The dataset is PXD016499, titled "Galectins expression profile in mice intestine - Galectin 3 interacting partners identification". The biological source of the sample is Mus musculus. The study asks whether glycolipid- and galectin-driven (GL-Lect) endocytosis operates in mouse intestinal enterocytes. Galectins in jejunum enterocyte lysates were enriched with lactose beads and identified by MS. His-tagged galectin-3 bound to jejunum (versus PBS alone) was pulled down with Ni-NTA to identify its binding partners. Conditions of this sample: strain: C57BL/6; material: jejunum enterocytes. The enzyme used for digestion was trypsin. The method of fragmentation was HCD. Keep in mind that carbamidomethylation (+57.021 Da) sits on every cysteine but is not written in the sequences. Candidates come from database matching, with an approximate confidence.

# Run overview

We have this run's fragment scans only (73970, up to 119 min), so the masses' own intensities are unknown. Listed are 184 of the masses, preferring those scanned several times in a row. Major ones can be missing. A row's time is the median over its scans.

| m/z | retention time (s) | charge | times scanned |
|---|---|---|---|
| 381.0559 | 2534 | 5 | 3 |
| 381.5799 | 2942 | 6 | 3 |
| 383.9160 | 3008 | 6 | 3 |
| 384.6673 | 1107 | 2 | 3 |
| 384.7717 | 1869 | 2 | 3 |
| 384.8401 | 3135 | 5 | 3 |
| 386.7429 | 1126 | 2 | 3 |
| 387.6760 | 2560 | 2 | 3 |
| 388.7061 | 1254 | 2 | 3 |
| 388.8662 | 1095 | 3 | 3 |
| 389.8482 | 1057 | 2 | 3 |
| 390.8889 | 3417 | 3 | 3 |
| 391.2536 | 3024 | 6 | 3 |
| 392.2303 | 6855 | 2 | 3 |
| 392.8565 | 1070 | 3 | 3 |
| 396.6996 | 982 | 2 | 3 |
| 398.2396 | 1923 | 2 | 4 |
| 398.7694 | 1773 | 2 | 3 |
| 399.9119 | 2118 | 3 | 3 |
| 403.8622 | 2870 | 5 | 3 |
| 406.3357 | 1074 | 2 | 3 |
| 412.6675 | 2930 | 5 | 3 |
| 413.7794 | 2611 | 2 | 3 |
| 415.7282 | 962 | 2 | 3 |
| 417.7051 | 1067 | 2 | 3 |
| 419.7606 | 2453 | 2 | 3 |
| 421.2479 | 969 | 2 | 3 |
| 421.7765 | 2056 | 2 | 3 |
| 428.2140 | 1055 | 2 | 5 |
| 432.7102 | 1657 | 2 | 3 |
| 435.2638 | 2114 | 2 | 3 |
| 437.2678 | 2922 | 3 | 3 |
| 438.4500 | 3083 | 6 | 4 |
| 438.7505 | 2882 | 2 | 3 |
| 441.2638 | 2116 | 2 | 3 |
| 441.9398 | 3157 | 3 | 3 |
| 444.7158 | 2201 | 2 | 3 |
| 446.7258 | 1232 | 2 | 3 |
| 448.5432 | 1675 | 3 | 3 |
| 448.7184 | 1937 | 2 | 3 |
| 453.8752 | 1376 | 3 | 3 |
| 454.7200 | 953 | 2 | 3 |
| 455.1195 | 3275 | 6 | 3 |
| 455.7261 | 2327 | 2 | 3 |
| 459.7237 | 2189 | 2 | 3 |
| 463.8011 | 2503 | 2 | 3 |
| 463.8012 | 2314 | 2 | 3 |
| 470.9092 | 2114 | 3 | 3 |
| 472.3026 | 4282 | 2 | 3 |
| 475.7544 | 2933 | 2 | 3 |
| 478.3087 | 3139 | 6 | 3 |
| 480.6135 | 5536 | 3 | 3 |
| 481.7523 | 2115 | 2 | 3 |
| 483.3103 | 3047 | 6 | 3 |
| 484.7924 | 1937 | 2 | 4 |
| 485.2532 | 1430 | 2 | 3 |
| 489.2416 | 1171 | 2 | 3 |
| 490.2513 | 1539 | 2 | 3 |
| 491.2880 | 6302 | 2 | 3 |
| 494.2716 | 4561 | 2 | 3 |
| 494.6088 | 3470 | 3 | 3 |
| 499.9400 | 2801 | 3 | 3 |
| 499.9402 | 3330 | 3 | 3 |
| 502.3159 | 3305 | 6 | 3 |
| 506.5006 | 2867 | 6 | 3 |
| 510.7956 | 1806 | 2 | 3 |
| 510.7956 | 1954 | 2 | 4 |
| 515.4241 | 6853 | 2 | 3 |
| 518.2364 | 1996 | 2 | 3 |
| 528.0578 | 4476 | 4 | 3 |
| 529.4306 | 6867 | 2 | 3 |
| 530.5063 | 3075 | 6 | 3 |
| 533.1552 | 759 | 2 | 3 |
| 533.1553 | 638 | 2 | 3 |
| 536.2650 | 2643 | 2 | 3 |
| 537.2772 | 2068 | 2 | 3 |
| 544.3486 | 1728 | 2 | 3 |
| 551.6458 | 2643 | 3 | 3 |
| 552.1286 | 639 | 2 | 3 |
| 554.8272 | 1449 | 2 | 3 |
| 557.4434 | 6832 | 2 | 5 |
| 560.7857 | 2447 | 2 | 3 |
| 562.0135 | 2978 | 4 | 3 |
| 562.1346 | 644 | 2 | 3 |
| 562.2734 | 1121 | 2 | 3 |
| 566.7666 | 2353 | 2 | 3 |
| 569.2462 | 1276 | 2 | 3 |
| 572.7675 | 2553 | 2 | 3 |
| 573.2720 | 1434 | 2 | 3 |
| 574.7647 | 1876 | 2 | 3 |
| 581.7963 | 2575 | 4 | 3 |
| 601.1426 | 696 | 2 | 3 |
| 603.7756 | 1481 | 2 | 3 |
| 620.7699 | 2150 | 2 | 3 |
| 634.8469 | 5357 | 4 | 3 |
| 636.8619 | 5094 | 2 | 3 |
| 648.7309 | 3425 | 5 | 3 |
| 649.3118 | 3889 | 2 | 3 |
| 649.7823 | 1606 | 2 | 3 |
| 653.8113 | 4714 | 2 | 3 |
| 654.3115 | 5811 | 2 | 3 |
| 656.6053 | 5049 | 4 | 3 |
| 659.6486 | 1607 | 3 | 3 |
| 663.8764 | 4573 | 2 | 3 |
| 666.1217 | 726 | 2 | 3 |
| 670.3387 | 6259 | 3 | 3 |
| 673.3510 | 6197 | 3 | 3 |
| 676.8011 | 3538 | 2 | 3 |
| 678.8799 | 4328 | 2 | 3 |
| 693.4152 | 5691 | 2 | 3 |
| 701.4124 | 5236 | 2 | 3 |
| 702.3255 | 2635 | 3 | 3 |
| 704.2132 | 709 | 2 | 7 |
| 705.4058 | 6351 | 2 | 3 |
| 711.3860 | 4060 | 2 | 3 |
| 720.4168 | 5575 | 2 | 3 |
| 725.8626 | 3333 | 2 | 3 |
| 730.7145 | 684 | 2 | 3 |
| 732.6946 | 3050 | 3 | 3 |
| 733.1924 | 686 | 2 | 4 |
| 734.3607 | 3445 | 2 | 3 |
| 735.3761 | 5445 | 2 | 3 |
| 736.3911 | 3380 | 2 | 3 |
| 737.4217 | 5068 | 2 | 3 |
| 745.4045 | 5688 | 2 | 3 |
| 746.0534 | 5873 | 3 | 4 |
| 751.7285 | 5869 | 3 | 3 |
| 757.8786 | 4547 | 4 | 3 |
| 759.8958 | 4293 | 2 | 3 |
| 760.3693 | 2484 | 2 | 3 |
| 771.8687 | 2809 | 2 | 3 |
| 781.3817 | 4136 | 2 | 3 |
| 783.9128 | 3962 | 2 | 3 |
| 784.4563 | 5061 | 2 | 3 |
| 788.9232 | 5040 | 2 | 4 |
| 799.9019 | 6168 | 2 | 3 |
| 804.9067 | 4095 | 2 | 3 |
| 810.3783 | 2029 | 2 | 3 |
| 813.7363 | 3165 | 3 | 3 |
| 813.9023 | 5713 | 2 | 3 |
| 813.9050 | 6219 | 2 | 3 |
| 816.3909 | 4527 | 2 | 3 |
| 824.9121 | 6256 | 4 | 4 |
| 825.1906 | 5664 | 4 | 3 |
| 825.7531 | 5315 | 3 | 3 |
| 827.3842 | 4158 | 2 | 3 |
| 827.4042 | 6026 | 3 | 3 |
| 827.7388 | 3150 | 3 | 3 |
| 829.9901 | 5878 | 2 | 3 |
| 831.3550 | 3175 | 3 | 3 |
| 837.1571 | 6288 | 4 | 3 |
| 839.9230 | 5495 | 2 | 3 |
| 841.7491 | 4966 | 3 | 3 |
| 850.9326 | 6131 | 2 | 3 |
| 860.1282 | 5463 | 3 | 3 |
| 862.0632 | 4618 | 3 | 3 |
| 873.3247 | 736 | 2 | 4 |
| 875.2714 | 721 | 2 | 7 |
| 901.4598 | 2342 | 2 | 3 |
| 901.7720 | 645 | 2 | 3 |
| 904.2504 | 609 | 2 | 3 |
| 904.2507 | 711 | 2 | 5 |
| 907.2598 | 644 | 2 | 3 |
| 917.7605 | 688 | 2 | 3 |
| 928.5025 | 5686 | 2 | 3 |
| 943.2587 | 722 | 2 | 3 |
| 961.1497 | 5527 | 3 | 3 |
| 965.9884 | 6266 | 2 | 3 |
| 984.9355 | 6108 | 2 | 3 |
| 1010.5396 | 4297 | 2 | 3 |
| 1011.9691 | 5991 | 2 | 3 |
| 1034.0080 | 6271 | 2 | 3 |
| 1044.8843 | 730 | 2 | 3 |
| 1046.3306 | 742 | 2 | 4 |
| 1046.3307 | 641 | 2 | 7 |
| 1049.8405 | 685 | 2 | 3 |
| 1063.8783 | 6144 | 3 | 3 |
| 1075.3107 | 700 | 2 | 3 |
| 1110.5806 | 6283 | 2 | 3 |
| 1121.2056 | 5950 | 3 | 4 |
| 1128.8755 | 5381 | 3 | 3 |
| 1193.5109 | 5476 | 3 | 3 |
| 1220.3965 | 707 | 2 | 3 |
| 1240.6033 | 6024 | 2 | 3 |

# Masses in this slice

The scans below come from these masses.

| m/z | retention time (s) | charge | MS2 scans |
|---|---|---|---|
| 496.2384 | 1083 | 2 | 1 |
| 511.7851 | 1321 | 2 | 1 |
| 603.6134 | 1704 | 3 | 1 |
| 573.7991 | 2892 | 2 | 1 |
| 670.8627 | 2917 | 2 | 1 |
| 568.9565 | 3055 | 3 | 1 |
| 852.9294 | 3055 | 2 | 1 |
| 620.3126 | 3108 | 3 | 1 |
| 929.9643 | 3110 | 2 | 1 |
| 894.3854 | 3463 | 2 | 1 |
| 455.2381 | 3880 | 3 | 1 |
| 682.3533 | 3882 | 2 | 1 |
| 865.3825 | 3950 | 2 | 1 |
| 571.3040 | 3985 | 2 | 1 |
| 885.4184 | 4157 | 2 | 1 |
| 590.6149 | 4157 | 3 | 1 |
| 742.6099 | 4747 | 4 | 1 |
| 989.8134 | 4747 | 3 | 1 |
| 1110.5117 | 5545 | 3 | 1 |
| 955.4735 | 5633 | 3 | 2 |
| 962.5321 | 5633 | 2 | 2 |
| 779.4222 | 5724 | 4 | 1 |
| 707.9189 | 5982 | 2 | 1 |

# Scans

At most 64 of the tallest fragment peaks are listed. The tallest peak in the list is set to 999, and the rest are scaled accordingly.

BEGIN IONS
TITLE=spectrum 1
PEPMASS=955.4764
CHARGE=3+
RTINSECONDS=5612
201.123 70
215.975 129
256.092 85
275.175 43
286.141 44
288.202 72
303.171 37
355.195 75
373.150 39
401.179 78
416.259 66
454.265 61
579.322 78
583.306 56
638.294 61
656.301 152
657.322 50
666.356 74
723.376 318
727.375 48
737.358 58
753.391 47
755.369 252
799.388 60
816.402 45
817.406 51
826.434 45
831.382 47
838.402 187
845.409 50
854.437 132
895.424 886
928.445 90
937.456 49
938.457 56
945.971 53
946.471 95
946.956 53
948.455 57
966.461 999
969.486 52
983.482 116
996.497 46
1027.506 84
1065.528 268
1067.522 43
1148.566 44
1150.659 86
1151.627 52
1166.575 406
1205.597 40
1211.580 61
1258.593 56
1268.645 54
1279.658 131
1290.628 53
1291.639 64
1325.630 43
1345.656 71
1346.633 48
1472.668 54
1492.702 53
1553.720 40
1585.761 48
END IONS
Identified fragments: none
Peptide: unidentified

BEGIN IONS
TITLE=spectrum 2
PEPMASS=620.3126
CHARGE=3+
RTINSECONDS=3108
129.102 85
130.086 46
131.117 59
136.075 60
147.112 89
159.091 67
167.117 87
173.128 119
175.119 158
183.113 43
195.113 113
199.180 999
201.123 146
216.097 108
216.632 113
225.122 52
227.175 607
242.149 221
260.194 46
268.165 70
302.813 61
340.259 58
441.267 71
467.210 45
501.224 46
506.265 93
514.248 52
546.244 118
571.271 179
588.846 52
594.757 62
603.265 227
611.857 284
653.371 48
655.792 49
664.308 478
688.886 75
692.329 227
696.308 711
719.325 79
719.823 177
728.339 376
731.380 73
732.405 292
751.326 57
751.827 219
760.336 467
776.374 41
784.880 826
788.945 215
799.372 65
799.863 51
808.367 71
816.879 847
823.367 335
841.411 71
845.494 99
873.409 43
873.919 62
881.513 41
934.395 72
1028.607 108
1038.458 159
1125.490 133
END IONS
Identified fragments:
ion	m/z
y1 +R	175.119
y6	808.367
y9++ +GPE	546.244
y10++ +N	603.265
y11++ +W	696.308
y12++ +Q	760.336
y13++ +I	816.879
y14++ +I	873.409
b2 +LI	227.175
b3 +I	340.259
y9-CH4SO++	514.248
y10-CH4SO++	571.271
y10-NH3++	594.757
y11-CH4SO++	664.308
y12-CH4SO++	728.339
y12-H2O++	751.326
y12-NH3++	751.827
y13-CH4SO++	784.880
a2	199.180
internal IQ	242.149
imm W	159.091
y14++ iso1	873.919
Peptide: LIIQWNGPESNRM[+15.9949]ER
Conf.: very strong

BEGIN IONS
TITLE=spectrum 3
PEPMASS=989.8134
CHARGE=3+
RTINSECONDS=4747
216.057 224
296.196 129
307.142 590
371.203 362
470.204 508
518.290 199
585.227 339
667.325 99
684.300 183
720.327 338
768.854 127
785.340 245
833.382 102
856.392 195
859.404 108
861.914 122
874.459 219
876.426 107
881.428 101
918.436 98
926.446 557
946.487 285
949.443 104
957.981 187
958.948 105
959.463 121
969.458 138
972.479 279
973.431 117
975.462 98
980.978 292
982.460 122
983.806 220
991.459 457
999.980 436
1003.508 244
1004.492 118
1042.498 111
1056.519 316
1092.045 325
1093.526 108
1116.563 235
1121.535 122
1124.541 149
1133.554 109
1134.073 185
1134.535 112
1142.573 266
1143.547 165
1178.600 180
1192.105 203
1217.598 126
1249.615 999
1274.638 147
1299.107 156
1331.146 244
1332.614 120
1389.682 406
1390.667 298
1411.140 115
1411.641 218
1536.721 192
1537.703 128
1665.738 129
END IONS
Identified fragments:
ion	m/z
y2 +CK	307.142
y3 +Y	470.204
y4 +D	585.227
y5 +V	684.300
y6 +T	785.340
y7 +A	856.392
y8 +L	969.458
y14++	833.382
y19++	1124.541
y22++ +AYD	1299.107
b3 +RVD	371.203
b6 +AYD	720.327
b7 +R	876.426
b15++	861.914
b16++ +E	926.446
b17++ +F	999.980
b18++ +L	1056.519
b19++ +A	1092.045
b20++ +T	1142.573
b21++ +V	1192.105
b22++ +D	1249.615
b23++ +Y	1331.146
b24++ +C	1411.140
b7-NH3	859.404
b17-NH3++	991.459
b20-H2O++	1133.554
b20-NH3++	1134.073
parent-H2O+++	983.806
b24++ iso1	1411.641
Peptide: RVDAYDRPELSLGSYEFLATVDYCK
Conf.: very strong

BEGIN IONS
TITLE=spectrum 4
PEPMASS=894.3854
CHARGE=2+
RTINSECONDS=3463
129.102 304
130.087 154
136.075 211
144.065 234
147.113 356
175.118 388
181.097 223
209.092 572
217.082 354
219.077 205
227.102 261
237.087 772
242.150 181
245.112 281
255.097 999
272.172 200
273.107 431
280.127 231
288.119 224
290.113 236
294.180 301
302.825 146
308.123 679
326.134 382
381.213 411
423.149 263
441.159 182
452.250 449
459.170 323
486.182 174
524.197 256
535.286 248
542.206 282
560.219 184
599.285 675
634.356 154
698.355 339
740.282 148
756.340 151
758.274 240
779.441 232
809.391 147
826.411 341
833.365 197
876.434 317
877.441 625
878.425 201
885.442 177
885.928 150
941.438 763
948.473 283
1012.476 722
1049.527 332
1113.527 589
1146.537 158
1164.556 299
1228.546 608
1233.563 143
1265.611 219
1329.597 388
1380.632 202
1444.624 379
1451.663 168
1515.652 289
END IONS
Identified fragments:
ion	m/z
y1 +K	147.113
y2 +F	294.180
y3 +S	381.213
y4 +A	452.250
y5 +M[+15.9949]	599.285
y6 +V	698.355
y7 +Q	826.411
y8 +D	941.438
y9 +A	1012.476
y10 +T	1113.527
y11 +D	1228.546
y12 +T	1329.597
y13 +D	1444.624
y14 +A	1515.652
b2 +[+42.0106]-ET	273.107
b4 +AD	459.170
b5 +T	560.219
y1-H2O	129.102
y1-NH3	130.087
y5-CH4SO	535.286
y6-CH4SO	634.356
y7-NH3	809.391
y8-CH4SO	877.441
y9-CH4SO	948.473
y10-CH4SO	1049.527
y11-CH4SO	1164.556
y13-CH4SO	1380.632
y14-CH4SO	1451.663
b2-H2O	255.097
b3-H2O	326.134
b4-H2O	441.159
b5-H2O	542.206
a1	144.065
a2	245.112
internal DT	217.082
internal TAD	288.119
Peptide: [+42.0106]-ETADTDTADQVM[+15.9949]ASFK
Conf.: moderate

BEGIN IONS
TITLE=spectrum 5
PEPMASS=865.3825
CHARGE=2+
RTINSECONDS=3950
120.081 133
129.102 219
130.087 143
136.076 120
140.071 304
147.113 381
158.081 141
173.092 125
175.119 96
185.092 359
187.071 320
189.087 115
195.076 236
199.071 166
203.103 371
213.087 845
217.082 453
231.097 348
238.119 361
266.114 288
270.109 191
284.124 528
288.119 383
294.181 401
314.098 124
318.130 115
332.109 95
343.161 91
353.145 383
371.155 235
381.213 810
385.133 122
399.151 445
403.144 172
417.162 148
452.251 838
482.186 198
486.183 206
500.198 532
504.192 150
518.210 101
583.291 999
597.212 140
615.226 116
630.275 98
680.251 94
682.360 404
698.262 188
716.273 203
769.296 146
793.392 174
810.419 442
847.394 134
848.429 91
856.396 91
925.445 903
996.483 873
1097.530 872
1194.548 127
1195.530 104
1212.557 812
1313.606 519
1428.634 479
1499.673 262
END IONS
Identified fragments:
ion	m/z
y1 +K	147.113
y2 +F	294.181
y3 +S	381.213
y4 +A	452.251
y5 +M	583.291
y6 +V	682.360
y7 +Q	810.419
y8 +D	925.445
y9 +A	996.483
y10 +T	1097.530
y11 +D	1212.557
y12 +T	1313.606
y13 +D	1428.634
y14 +A	1499.673
b2 +ET	231.097
b4 +AD	417.162
b5 +T	518.210
y1-H2O	129.102
y1-NH3	130.087
y7-NH3	793.392
y11-H2O	1194.548
y11-NH3	1195.530
b2-H2O	213.087
b3-H2O	284.124
b4-H2O	399.151
b5-H2O	500.198
b6-H2O	615.226
b7-H2O	716.273
a2	203.103
internal TA	173.092
internal AD	187.071
internal DT-CO	189.087
internal DT-H2O	199.071
internal DT	217.082
internal TAD-H2O	270.109
internal TAD	288.119
internal DTD-H2O	314.098
internal TDT	318.130
internal DTD	332.109
internal DQV	343.161
internal ADTD	403.144
imm F	120.081
Peptide: ETADTDTADQVMASFK
Conf.: very strong

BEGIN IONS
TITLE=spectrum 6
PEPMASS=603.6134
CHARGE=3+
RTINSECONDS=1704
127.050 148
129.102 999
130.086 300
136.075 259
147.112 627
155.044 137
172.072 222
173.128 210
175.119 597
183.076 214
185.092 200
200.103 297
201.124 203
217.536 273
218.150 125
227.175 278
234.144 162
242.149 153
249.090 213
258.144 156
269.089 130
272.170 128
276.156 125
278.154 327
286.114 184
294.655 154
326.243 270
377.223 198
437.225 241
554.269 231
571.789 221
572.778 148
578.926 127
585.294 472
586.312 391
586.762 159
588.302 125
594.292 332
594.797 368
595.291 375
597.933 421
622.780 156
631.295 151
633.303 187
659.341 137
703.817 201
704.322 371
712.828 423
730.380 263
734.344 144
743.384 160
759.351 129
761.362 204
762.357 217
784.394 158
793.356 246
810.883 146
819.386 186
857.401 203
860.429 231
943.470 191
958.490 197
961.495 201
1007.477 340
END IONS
Identified fragments:
ion	m/z
y1 +R	175.119
y2 +P	272.170
y4 +CR	588.302
y4++	294.655
y6++ +RE	437.225
y9++ +CLD	631.295
y10++ +Y	712.828
y11++ +V	762.357
y12++ +N	819.386
b2 +GN	172.072
b3 +N	286.114
y9-NH3++	622.780
y10-H2O++	703.817
y10-NH3++	704.322
b2-NH3	155.044
b3-NH3	269.089
parent-NH3+++	597.933
imm Y	136.075
Peptide: GNNVYCLDRECRPR
Conf.: very strong

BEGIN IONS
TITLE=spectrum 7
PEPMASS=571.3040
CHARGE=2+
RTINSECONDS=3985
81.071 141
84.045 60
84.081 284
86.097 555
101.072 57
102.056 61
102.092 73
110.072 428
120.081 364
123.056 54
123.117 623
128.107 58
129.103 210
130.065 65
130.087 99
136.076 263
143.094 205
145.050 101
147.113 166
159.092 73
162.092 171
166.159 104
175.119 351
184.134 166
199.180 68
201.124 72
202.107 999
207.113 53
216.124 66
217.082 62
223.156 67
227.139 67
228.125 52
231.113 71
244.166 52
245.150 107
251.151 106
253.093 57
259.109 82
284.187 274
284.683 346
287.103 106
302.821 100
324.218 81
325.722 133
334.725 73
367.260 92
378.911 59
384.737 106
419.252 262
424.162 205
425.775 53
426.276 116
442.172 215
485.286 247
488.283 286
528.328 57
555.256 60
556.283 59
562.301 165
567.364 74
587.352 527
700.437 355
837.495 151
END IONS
Identified fragments:
ion	m/z
y1 +R	175.119
y4 +AIE	488.283
y5 +V	587.352
y6 +L	700.437
y7 +H	837.495
y7++	419.252
b3 +[+42.0106]-FDH	442.172
b4 +L	555.256
b2-H2O	287.103
b3-H2O	424.162
a1	162.092
parent-H2O++	562.301
imm E-H2O	84.045
imm L/I	86.097
imm E	102.056
imm H	110.072
imm F	120.081
Peptide: [+42.0106]-FDHLVAIER
Conf.: weak

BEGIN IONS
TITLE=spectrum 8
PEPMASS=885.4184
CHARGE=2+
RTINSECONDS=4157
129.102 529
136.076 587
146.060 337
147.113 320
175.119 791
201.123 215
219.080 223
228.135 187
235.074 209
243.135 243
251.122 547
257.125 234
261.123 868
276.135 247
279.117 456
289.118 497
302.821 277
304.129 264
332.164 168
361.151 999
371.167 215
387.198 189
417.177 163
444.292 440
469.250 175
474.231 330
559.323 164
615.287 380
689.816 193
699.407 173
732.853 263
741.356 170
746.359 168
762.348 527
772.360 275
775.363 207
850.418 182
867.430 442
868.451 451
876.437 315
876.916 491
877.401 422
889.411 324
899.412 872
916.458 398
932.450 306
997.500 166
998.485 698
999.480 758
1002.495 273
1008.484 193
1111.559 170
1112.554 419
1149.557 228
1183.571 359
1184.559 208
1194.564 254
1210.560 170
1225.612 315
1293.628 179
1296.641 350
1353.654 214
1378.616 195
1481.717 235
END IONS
Identified fragments:
ion	m/z
y1 +K	147.113
y6	775.363
y7 +N	889.411
y8 +L	1002.495
y9 +F	1149.557
y11 +ND	1378.616
y11++	689.816
y12++ +L	746.359
b2 +MF	279.117
y1-H2O	129.102
a2	251.122
parent-NH3++	876.916
Peptide: MFLNDFLNDQNRDK
Conf.: very strong

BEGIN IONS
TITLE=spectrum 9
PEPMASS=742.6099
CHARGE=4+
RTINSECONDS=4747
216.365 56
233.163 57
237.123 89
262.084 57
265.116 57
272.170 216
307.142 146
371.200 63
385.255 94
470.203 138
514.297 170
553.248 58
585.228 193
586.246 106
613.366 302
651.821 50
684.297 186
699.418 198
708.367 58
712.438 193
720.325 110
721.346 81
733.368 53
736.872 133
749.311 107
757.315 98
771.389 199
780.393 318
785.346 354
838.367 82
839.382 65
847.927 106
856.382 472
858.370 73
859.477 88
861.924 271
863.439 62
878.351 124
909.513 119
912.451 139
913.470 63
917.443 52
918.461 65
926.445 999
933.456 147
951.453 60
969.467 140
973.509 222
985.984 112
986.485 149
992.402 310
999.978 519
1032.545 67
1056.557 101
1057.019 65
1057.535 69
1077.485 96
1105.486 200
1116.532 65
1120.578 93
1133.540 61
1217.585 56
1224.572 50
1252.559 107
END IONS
The same neutral mass as scan 3, at another charge and at about the same time. Shared peaks include that scan's b17++, y2, y3, y4, y5, y6, y7 and y8.
Identified fragments:
ion	m/z
y2 +CK	307.142
y3 +Y	470.203
y4 +D	585.228
y5 +V	684.297
y6 +T	785.346
y7 +A	856.382
y8 +L	969.467
y9 +F	1116.532
y16++	933.456
b3 +RVD	371.200
b6 +AYD	720.325
b11++	651.821
b12++ +L	708.367
b13++ +G	736.872
b14++ +S	780.393
b15++ +Y	861.924
b16++ +E	926.445
b17++ +F	999.978
y7-H2O	838.367
y8-H2O	951.453
b14-H2O++	771.389
b16-H2O++	917.443
b20-H2O++	1133.540
Peptide: RVDAYDRPELSLGSYEFLATVDYCK
Conf.: very strong
Likely interfering peptide: ARNDEYENLFNM[+15.9949]VVEIPR, 3+, precursor 742.36. Ions: y2 272.170, y3 385.255, y4 514.297, y5 613.366, y8 973.509, b8 992.402, b9 1105.486, y9 1120.578, b10 1252.559

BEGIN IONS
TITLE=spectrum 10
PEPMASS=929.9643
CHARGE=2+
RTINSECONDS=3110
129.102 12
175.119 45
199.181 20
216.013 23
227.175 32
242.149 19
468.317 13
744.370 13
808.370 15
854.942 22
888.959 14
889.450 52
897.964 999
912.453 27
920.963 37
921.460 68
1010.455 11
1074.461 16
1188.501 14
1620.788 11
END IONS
Same neutral mass as scan 2, in a different charge state and at about the same time. Shared peaks include scan 2's b2, y1 and y6.
Identified fragments:
ion	m/z
y1 +R	175.119
y6	808.370
b2 +LI	227.175
b4 +IQ	468.317
y6-CH4SO	744.370
y9-NH3	1074.461
y10-NH3	1188.501
a2	199.181
parent-CH4SO++	897.964
parent-H2O++	920.963
parent-NH3++	921.460
Peptide: LIIQWNGPESNRM[+15.9949]ER
Conf.: strong

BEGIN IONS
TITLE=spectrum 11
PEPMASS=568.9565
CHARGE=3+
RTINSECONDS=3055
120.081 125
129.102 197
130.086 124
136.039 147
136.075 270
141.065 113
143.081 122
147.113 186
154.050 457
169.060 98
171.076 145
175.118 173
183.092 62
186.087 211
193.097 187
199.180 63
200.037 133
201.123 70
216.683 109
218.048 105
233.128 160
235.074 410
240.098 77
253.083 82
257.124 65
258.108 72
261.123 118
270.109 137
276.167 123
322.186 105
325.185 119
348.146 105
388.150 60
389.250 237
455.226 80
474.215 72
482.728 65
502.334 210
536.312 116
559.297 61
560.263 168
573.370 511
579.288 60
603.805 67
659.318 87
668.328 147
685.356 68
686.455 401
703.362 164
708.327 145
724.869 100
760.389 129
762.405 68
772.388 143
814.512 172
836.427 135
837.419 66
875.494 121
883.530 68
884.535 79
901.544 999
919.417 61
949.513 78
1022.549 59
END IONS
Identified fragments:
ion	m/z
y1 +R	175.118
y2 +F	322.186
y4 +QE	579.288
y5 +E	708.327
y6 +K	836.427
y7 +L	949.513
y9++ +EQ	603.805
y10++ +E	668.328
y11++ +L	724.869
y12++ +A	760.389
b2 +AN	186.087
b3 +A	257.124
y10-H2O++	659.318
b2-NH3	169.060
b3-NH3	240.098
imm F	120.081
Peptide: ANALEEQLKEQEFR
Conf.: very strong
Likely interfering peptide: SM[+15.9949]SQLAILTR, 2+, precursor 568.31. Ions: b2 235.074, y2 276.167, y3 389.250, y4 502.334, y5 573.370, y6 686.455, y7 814.512, y8 901.544

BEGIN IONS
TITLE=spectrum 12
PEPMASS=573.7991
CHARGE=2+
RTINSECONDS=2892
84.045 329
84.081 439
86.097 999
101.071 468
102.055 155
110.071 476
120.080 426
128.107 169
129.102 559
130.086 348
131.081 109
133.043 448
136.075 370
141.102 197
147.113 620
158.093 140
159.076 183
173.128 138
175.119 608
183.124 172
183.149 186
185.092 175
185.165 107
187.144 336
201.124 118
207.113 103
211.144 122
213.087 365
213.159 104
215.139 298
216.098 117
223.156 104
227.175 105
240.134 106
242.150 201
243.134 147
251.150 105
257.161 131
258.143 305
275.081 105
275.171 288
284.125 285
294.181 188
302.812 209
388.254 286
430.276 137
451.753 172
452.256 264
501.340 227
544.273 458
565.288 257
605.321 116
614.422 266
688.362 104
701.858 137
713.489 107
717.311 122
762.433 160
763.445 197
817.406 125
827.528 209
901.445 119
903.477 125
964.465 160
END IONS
Identified fragments:
ion	m/z
y1 +R	175.119
y4 +LAA	430.276
y6 +EE	688.362
y7 +E	817.406
y8 +F	964.465
b1 +[+26.0157]-R	183.124
b5	717.311
b7 +LA	901.445
y1-NH3	158.093
parent-NH3++	565.288
imm E-H2O	84.045
imm L/I	86.097
imm E	102.055
imm F	120.080
Peptide: [+26.0157]-RFEEELAAR
Conf.: weak

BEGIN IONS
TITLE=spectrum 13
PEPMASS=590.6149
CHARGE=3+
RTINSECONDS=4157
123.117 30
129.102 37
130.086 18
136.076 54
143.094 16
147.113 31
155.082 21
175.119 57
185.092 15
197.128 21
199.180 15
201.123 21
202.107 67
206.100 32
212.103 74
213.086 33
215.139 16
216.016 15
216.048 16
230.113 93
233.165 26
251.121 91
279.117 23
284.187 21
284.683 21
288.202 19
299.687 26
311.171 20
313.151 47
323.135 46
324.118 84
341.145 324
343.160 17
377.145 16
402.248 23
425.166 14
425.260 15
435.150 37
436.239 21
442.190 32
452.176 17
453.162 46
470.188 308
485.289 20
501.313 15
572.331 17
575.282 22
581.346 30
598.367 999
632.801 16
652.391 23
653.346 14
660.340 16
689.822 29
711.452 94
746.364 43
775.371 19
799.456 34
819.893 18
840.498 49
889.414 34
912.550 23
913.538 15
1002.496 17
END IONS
The same neutral mass as scan 8, in a different charge state and at about the same time. Shared peaks include that scan's b2, y1, y6, y7, y8, y11++ and y12++.
Identified fragments:
ion	m/z
y1 +K	147.113
y5	660.340
y6 +D	775.371
y7 +N	889.414
y8 +L	1002.496
y9++ +F	575.282
y10++ +D	632.801
y11++ +N	689.822
y12++ +L	746.364
y13++ +F	819.893
b2 +MF	279.117
y1-H2O	129.102
y1-NH3	130.086
a2	251.121
Peptide: MFLNDFLNDQNRDK
Conf.: strong

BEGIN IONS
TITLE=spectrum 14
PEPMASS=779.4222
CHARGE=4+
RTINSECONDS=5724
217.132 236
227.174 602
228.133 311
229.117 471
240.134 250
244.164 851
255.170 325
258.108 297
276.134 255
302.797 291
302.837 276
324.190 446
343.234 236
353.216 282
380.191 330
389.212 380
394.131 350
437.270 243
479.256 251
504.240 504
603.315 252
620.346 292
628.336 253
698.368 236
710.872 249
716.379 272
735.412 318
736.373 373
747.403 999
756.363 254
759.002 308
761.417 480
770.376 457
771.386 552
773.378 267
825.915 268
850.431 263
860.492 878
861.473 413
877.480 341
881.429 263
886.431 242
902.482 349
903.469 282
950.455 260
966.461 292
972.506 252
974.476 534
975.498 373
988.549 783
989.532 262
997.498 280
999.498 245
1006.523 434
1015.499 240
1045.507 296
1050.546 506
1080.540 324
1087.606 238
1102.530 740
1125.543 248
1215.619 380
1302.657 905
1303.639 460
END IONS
Identified fragments:
ion	m/z
y2 +PK	244.164
y3 +V	343.234
y6 +FQE	747.403
y7 +L	860.492
y8 +Q	988.549
y9 +V	1087.606
b2 +LD	229.117
y4-NH3++	228.133
y11-NH3++	628.336
b9-H2O	886.431
b10-H2O	999.498
internal PPAN	380.191
Peptide: LDPTFASATLLFQKDPPANVQLFQEVPK
Conf.: strong

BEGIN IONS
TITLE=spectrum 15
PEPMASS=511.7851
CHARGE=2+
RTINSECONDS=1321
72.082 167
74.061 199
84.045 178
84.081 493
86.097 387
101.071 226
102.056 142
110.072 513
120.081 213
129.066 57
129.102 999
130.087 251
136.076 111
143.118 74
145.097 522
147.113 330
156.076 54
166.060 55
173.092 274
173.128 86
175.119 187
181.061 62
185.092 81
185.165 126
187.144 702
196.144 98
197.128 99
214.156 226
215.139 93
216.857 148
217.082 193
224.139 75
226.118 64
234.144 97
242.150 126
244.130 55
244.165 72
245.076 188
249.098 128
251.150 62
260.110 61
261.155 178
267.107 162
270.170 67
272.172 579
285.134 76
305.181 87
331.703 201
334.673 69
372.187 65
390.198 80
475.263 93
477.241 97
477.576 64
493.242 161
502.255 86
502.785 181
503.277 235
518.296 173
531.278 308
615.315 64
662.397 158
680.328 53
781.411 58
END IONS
Identified fragments:
ion	m/z
y1 +K	147.113
y2 +S	234.144
y3 +A	305.181
y5 +PE	531.278
y6++ +H	334.673
b2 +QI	242.150
y1-H2O	129.102
y1-NH3	130.087
b2-H2O	224.139
b4-NH3	475.263
a1	101.071
a2	214.156
parent-H2O++	502.785
parent-NH3++	503.277
imm E-H2O	84.045
imm K-NH3	84.081
imm L/I	86.097
imm E	102.056
imm H	110.072
Peptide: QILHPEASK
Conf.: very strong

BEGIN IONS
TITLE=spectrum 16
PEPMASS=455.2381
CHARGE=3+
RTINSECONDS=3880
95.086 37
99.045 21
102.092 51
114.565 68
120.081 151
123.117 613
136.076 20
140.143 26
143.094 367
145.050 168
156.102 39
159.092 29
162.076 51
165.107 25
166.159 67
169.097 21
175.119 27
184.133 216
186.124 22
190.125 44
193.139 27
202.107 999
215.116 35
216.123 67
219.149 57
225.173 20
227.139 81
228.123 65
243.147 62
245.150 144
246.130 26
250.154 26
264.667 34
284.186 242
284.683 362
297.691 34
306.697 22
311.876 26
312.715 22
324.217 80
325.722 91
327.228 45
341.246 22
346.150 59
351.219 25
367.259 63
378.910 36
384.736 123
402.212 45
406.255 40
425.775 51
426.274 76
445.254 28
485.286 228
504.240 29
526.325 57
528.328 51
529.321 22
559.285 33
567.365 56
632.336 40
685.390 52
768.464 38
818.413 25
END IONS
Identified fragments:
ion	m/z
y1 +R	175.119
y4 +DVD	504.240
y5 +K	632.336
y6 +W	818.413
y9++ +ADL	559.285
a2	219.149
imm F	120.081
imm W	159.092
Peptide: FVADLWKDVDR
Conf.: strong

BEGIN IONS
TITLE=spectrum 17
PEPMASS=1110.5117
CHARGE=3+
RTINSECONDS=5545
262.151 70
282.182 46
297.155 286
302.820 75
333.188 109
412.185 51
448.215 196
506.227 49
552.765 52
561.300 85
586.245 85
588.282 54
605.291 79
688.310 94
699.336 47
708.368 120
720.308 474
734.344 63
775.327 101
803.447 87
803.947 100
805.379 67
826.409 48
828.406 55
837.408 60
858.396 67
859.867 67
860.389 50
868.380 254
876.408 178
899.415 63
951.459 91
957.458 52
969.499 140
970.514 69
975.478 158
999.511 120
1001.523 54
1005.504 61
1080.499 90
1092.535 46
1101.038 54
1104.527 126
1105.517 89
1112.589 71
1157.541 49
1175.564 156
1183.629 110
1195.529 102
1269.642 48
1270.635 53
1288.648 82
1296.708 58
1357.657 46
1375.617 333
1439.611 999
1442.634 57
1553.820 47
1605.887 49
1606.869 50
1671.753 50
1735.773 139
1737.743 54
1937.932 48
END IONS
Identified fragments:
ion	m/z
y24++	1375.617
b8	975.478
y6-H2O	720.308
b8-H2O	957.458
parent-H2O+++	1104.527
Peptide: YRFLSNGHVTIPGQQDKDMFQETMEAMR
Conf.: very weak

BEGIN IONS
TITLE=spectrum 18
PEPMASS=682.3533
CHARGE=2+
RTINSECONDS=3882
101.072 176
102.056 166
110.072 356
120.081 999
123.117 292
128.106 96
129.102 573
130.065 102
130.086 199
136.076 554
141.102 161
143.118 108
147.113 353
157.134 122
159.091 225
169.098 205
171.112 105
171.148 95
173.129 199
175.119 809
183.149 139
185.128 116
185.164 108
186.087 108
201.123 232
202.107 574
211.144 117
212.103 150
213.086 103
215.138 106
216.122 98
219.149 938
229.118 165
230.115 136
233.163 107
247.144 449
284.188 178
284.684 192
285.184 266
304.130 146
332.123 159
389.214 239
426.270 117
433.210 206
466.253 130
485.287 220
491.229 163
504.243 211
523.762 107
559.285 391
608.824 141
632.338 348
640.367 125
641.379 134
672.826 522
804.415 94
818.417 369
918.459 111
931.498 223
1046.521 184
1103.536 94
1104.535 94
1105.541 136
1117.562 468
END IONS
Same neutral mass as scan 16, at another charge and at about the same time. Recurring here: scan 16's y1, y4, y5, y6 and y9++.
Identified fragments:
ion	m/z
y1 +R	175.119
y3 +VD	389.214
y4 +D	504.243
y5 +K	632.338
y6 +W	818.417
y7 +L	931.498
y7++	466.253
y8 +D	1046.521
y8++	523.762
y9 +A	1117.562
y9++	559.285
y10++ +V	608.824
b2 +FV	247.144
b4 +AD	433.210
a2	219.149
internal VA-CO	143.118
internal VA	171.112
internal DL-CO	201.123
internal DL	229.118
imm F	120.081
imm W	159.091
Peptide: FVADLWKDVDR
Conf.: very strong

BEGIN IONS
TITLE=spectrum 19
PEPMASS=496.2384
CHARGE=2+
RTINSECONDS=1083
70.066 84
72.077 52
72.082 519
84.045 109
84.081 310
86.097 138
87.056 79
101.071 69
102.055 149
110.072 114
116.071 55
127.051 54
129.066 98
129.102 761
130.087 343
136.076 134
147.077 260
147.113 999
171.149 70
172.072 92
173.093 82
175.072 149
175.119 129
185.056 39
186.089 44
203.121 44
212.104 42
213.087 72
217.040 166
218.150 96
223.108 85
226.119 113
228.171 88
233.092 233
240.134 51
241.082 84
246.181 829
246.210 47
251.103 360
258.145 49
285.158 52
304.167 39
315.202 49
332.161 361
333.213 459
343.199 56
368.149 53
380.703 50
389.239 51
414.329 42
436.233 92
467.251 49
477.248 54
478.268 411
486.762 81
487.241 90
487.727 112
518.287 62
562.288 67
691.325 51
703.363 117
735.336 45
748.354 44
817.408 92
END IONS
Identified fragments:
ion	m/z
y1 +K	147.113
y3 +LE	389.239
y4 +E	518.287
y6 +GQ	703.363
y7 +N	817.408
b2 +SS	175.072
y1-H2O	129.102
y1-NH3	130.087
y2-H2O	258.145
a2	147.077
parent-NH3++	487.727
imm E-H2O	84.045
imm K-NH3	84.081
imm L/I	86.097
imm N	87.056
imm Q	101.071
imm E	102.055
Peptide: SSNGQELEK
Conf.: very strong

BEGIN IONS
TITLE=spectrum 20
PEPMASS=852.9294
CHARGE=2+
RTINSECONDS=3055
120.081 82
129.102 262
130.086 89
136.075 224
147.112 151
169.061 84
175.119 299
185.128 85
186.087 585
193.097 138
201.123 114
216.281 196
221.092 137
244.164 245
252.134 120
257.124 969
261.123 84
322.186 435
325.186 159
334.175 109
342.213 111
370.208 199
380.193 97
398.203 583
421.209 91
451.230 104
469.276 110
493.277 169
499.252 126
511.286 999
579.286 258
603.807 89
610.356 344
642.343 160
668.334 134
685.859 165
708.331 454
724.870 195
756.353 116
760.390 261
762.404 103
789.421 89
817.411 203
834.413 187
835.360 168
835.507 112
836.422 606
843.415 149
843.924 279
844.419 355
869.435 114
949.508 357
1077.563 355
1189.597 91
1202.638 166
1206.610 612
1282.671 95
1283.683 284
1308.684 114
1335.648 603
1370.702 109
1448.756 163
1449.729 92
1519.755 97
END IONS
The same neutral mass as scan 11, at another charge and at about the same time. The peaks in common include scan 11's y4, y5, y6, y7, y9++, y10++, y11++ and y12++.
Identified fragments:
ion	m/z
y1 +R	175.119
y2 +F	322.186
y3 +E	451.230
y4 +Q	579.286
y5 +E	708.331
y6 +K	836.422
y7 +L	949.508
y8 +Q	1077.563
y9 +E	1206.610
y9++	603.807
y10 +E	1335.648
y10++	668.334
y11++ +L	724.870
y12++ +A	760.390
y13++ +N	817.411
b2 +AN	186.087
b3 +A	257.124
b4 +L	370.208
b5 +E	499.252
b7 +EQ	756.353
b8 +L	869.435
b2-NH3	169.061
a4	342.213
parent-H2O++	843.924
parent-NH3++	844.419
internal AL	185.128
imm F	120.081
Peptide: ANALEEQLKEQEFR
Conf.: very strong

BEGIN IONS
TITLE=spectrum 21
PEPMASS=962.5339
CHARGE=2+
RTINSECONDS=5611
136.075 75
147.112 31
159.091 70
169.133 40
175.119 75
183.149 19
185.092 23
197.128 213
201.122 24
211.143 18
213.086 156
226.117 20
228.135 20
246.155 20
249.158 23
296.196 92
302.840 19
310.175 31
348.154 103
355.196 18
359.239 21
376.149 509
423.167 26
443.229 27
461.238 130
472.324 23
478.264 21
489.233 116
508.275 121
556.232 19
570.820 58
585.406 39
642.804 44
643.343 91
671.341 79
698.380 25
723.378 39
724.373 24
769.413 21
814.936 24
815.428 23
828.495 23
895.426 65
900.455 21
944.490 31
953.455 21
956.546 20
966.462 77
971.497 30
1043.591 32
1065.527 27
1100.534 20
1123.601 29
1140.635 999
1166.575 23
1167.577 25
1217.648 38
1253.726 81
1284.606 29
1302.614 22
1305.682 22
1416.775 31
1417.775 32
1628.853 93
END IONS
Identified fragments:
ion	m/z
y1 +R	175.119
y2 +A	246.155
y3 +L	359.239
y4 +L	472.324
y5 +I	585.406
y7 +QD	828.495
y8 +Q	956.546
y9 +S	1043.591
y10 +P	1140.635
y10++	570.820
y11 +I	1253.726
y12 +Y	1416.775
y14 +PD	1628.853
y14++	814.936
b2 +[+26.0157]-LG	197.128
b3 +V	296.196
b5 +PD	508.275
b6 +Y	671.341
y10-NH3	1123.601
a2	169.133
a6	643.343
internal IP-CO	183.149
internal PS	185.092
internal IP	211.143
internal PD	213.086
internal PDY	376.149
internal YIPS	461.238
internal PDYI	489.233
internal PSQQD	556.232
imm Y	136.075
y12 iso1	1417.775
Peptide: [+26.0157]-LGVPDYIPSQQDILLAR
Conf.: strong

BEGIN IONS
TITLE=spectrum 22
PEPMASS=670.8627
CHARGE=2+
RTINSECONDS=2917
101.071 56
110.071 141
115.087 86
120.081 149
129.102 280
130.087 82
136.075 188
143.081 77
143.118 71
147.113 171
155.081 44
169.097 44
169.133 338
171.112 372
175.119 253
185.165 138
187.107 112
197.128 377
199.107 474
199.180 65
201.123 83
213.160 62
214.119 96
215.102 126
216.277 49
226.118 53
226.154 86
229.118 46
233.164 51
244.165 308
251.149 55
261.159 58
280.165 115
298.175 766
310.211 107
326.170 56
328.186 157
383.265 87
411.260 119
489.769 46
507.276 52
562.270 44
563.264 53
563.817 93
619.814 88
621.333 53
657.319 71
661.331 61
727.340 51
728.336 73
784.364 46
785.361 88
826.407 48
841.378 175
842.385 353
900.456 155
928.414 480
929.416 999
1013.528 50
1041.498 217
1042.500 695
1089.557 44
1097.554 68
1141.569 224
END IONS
Identified fragments:
ion	m/z
y1 +K	147.113
y2 +P	244.165
y7	900.456
y8 +I	1013.528
y8++	507.276
y9++ +L	563.817
y10++ +D	621.333
b2 +VD	215.102
b3 +L	328.186
b9	1097.554
y1-H2O	129.102
y1-NH3	130.087
y2-H2O	226.154
a2	187.107
imm H	110.071
imm F	120.081
Peptide: VDLIDKFEHPK
Conf.: very strong

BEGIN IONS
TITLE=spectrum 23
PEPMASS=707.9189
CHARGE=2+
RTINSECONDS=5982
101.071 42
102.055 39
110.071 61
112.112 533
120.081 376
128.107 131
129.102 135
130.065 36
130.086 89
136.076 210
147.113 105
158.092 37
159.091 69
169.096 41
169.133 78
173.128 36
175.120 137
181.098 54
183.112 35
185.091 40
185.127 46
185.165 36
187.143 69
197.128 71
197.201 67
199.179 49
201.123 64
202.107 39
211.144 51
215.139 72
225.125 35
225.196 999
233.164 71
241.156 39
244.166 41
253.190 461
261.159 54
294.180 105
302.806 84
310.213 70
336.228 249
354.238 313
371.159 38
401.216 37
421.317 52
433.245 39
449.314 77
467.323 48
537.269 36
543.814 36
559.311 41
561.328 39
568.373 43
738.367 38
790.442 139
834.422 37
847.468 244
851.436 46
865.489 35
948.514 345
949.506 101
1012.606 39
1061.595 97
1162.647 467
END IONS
Identified fragments:
ion	m/z
y1 +K	147.113
y2 +F	294.180
y7	790.442
y8 +G	847.468
y9 +T	948.514
y10 +L	1061.595
y11 +T	1162.647
b2 +[+26.0157]-II	253.190
b3 +T	354.238
b4 +L	467.323
b5 +T	568.373
y1-H2O	129.102
y1-NH3	130.086
b3-H2O	336.228
b4-H2O	449.314
a1	112.112
a2	225.196
internal AI	185.127
internal IT-CO	187.143
internal IT-H2O	197.128
internal IT	215.139
internal IF-CO	233.164
internal IF	261.159
imm F	120.081
Peptide: [+26.0157]-IITLTGPTNAIFK
Conf.: moderate

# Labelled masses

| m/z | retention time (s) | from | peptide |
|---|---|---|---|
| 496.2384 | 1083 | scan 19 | SSNGQELEK |
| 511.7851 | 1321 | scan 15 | QILHPEASK |
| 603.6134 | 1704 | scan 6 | GNNVYCLDRECRPR |
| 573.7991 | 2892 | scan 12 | [+26.0157]-RFEEELAAR (uncertain) |
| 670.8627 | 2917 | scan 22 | VDLIDKFEHPK |
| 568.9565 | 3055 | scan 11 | ANALEEQLKEQEFR |
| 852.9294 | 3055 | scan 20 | ANALEEQLKEQEFR |
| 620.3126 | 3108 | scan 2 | LIIQWNGPESNRM[+15.9949]ER |
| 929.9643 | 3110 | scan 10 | LIIQWNGPESNRM[+15.9949]ER |
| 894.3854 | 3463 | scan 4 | [+42.0106]-ETADTDTADQVM[+15.9949]ASFK (uncertain) |
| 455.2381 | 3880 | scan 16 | FVADLWKDVDR |
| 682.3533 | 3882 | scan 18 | FVADLWKDVDR |
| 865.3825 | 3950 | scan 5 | ETADTDTADQVMASFK |
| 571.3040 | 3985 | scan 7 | [+42.0106]-FDHLVAIER (uncertain) |
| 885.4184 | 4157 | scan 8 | MFLNDFLNDQNRDK |
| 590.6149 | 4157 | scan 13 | MFLNDFLNDQNRDK |
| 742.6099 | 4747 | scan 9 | RVDAYDRPELSLGSYEFLATVDYCK |
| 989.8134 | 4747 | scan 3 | RVDAYDRPELSLGSYEFLATVDYCK |
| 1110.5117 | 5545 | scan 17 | YRFLSNGHVTIPGQQDKDMFQETMEAMR (only a guess) |
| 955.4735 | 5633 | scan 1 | unknown |
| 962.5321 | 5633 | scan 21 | [+26.0157]-LGVPDYIPSQQDILLAR |
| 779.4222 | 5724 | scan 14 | LDPTFASATLLFQKDPPANVQLFQEVPK |
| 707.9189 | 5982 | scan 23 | [+26.0157]-IITLTGPTNAIFK (uncertain) |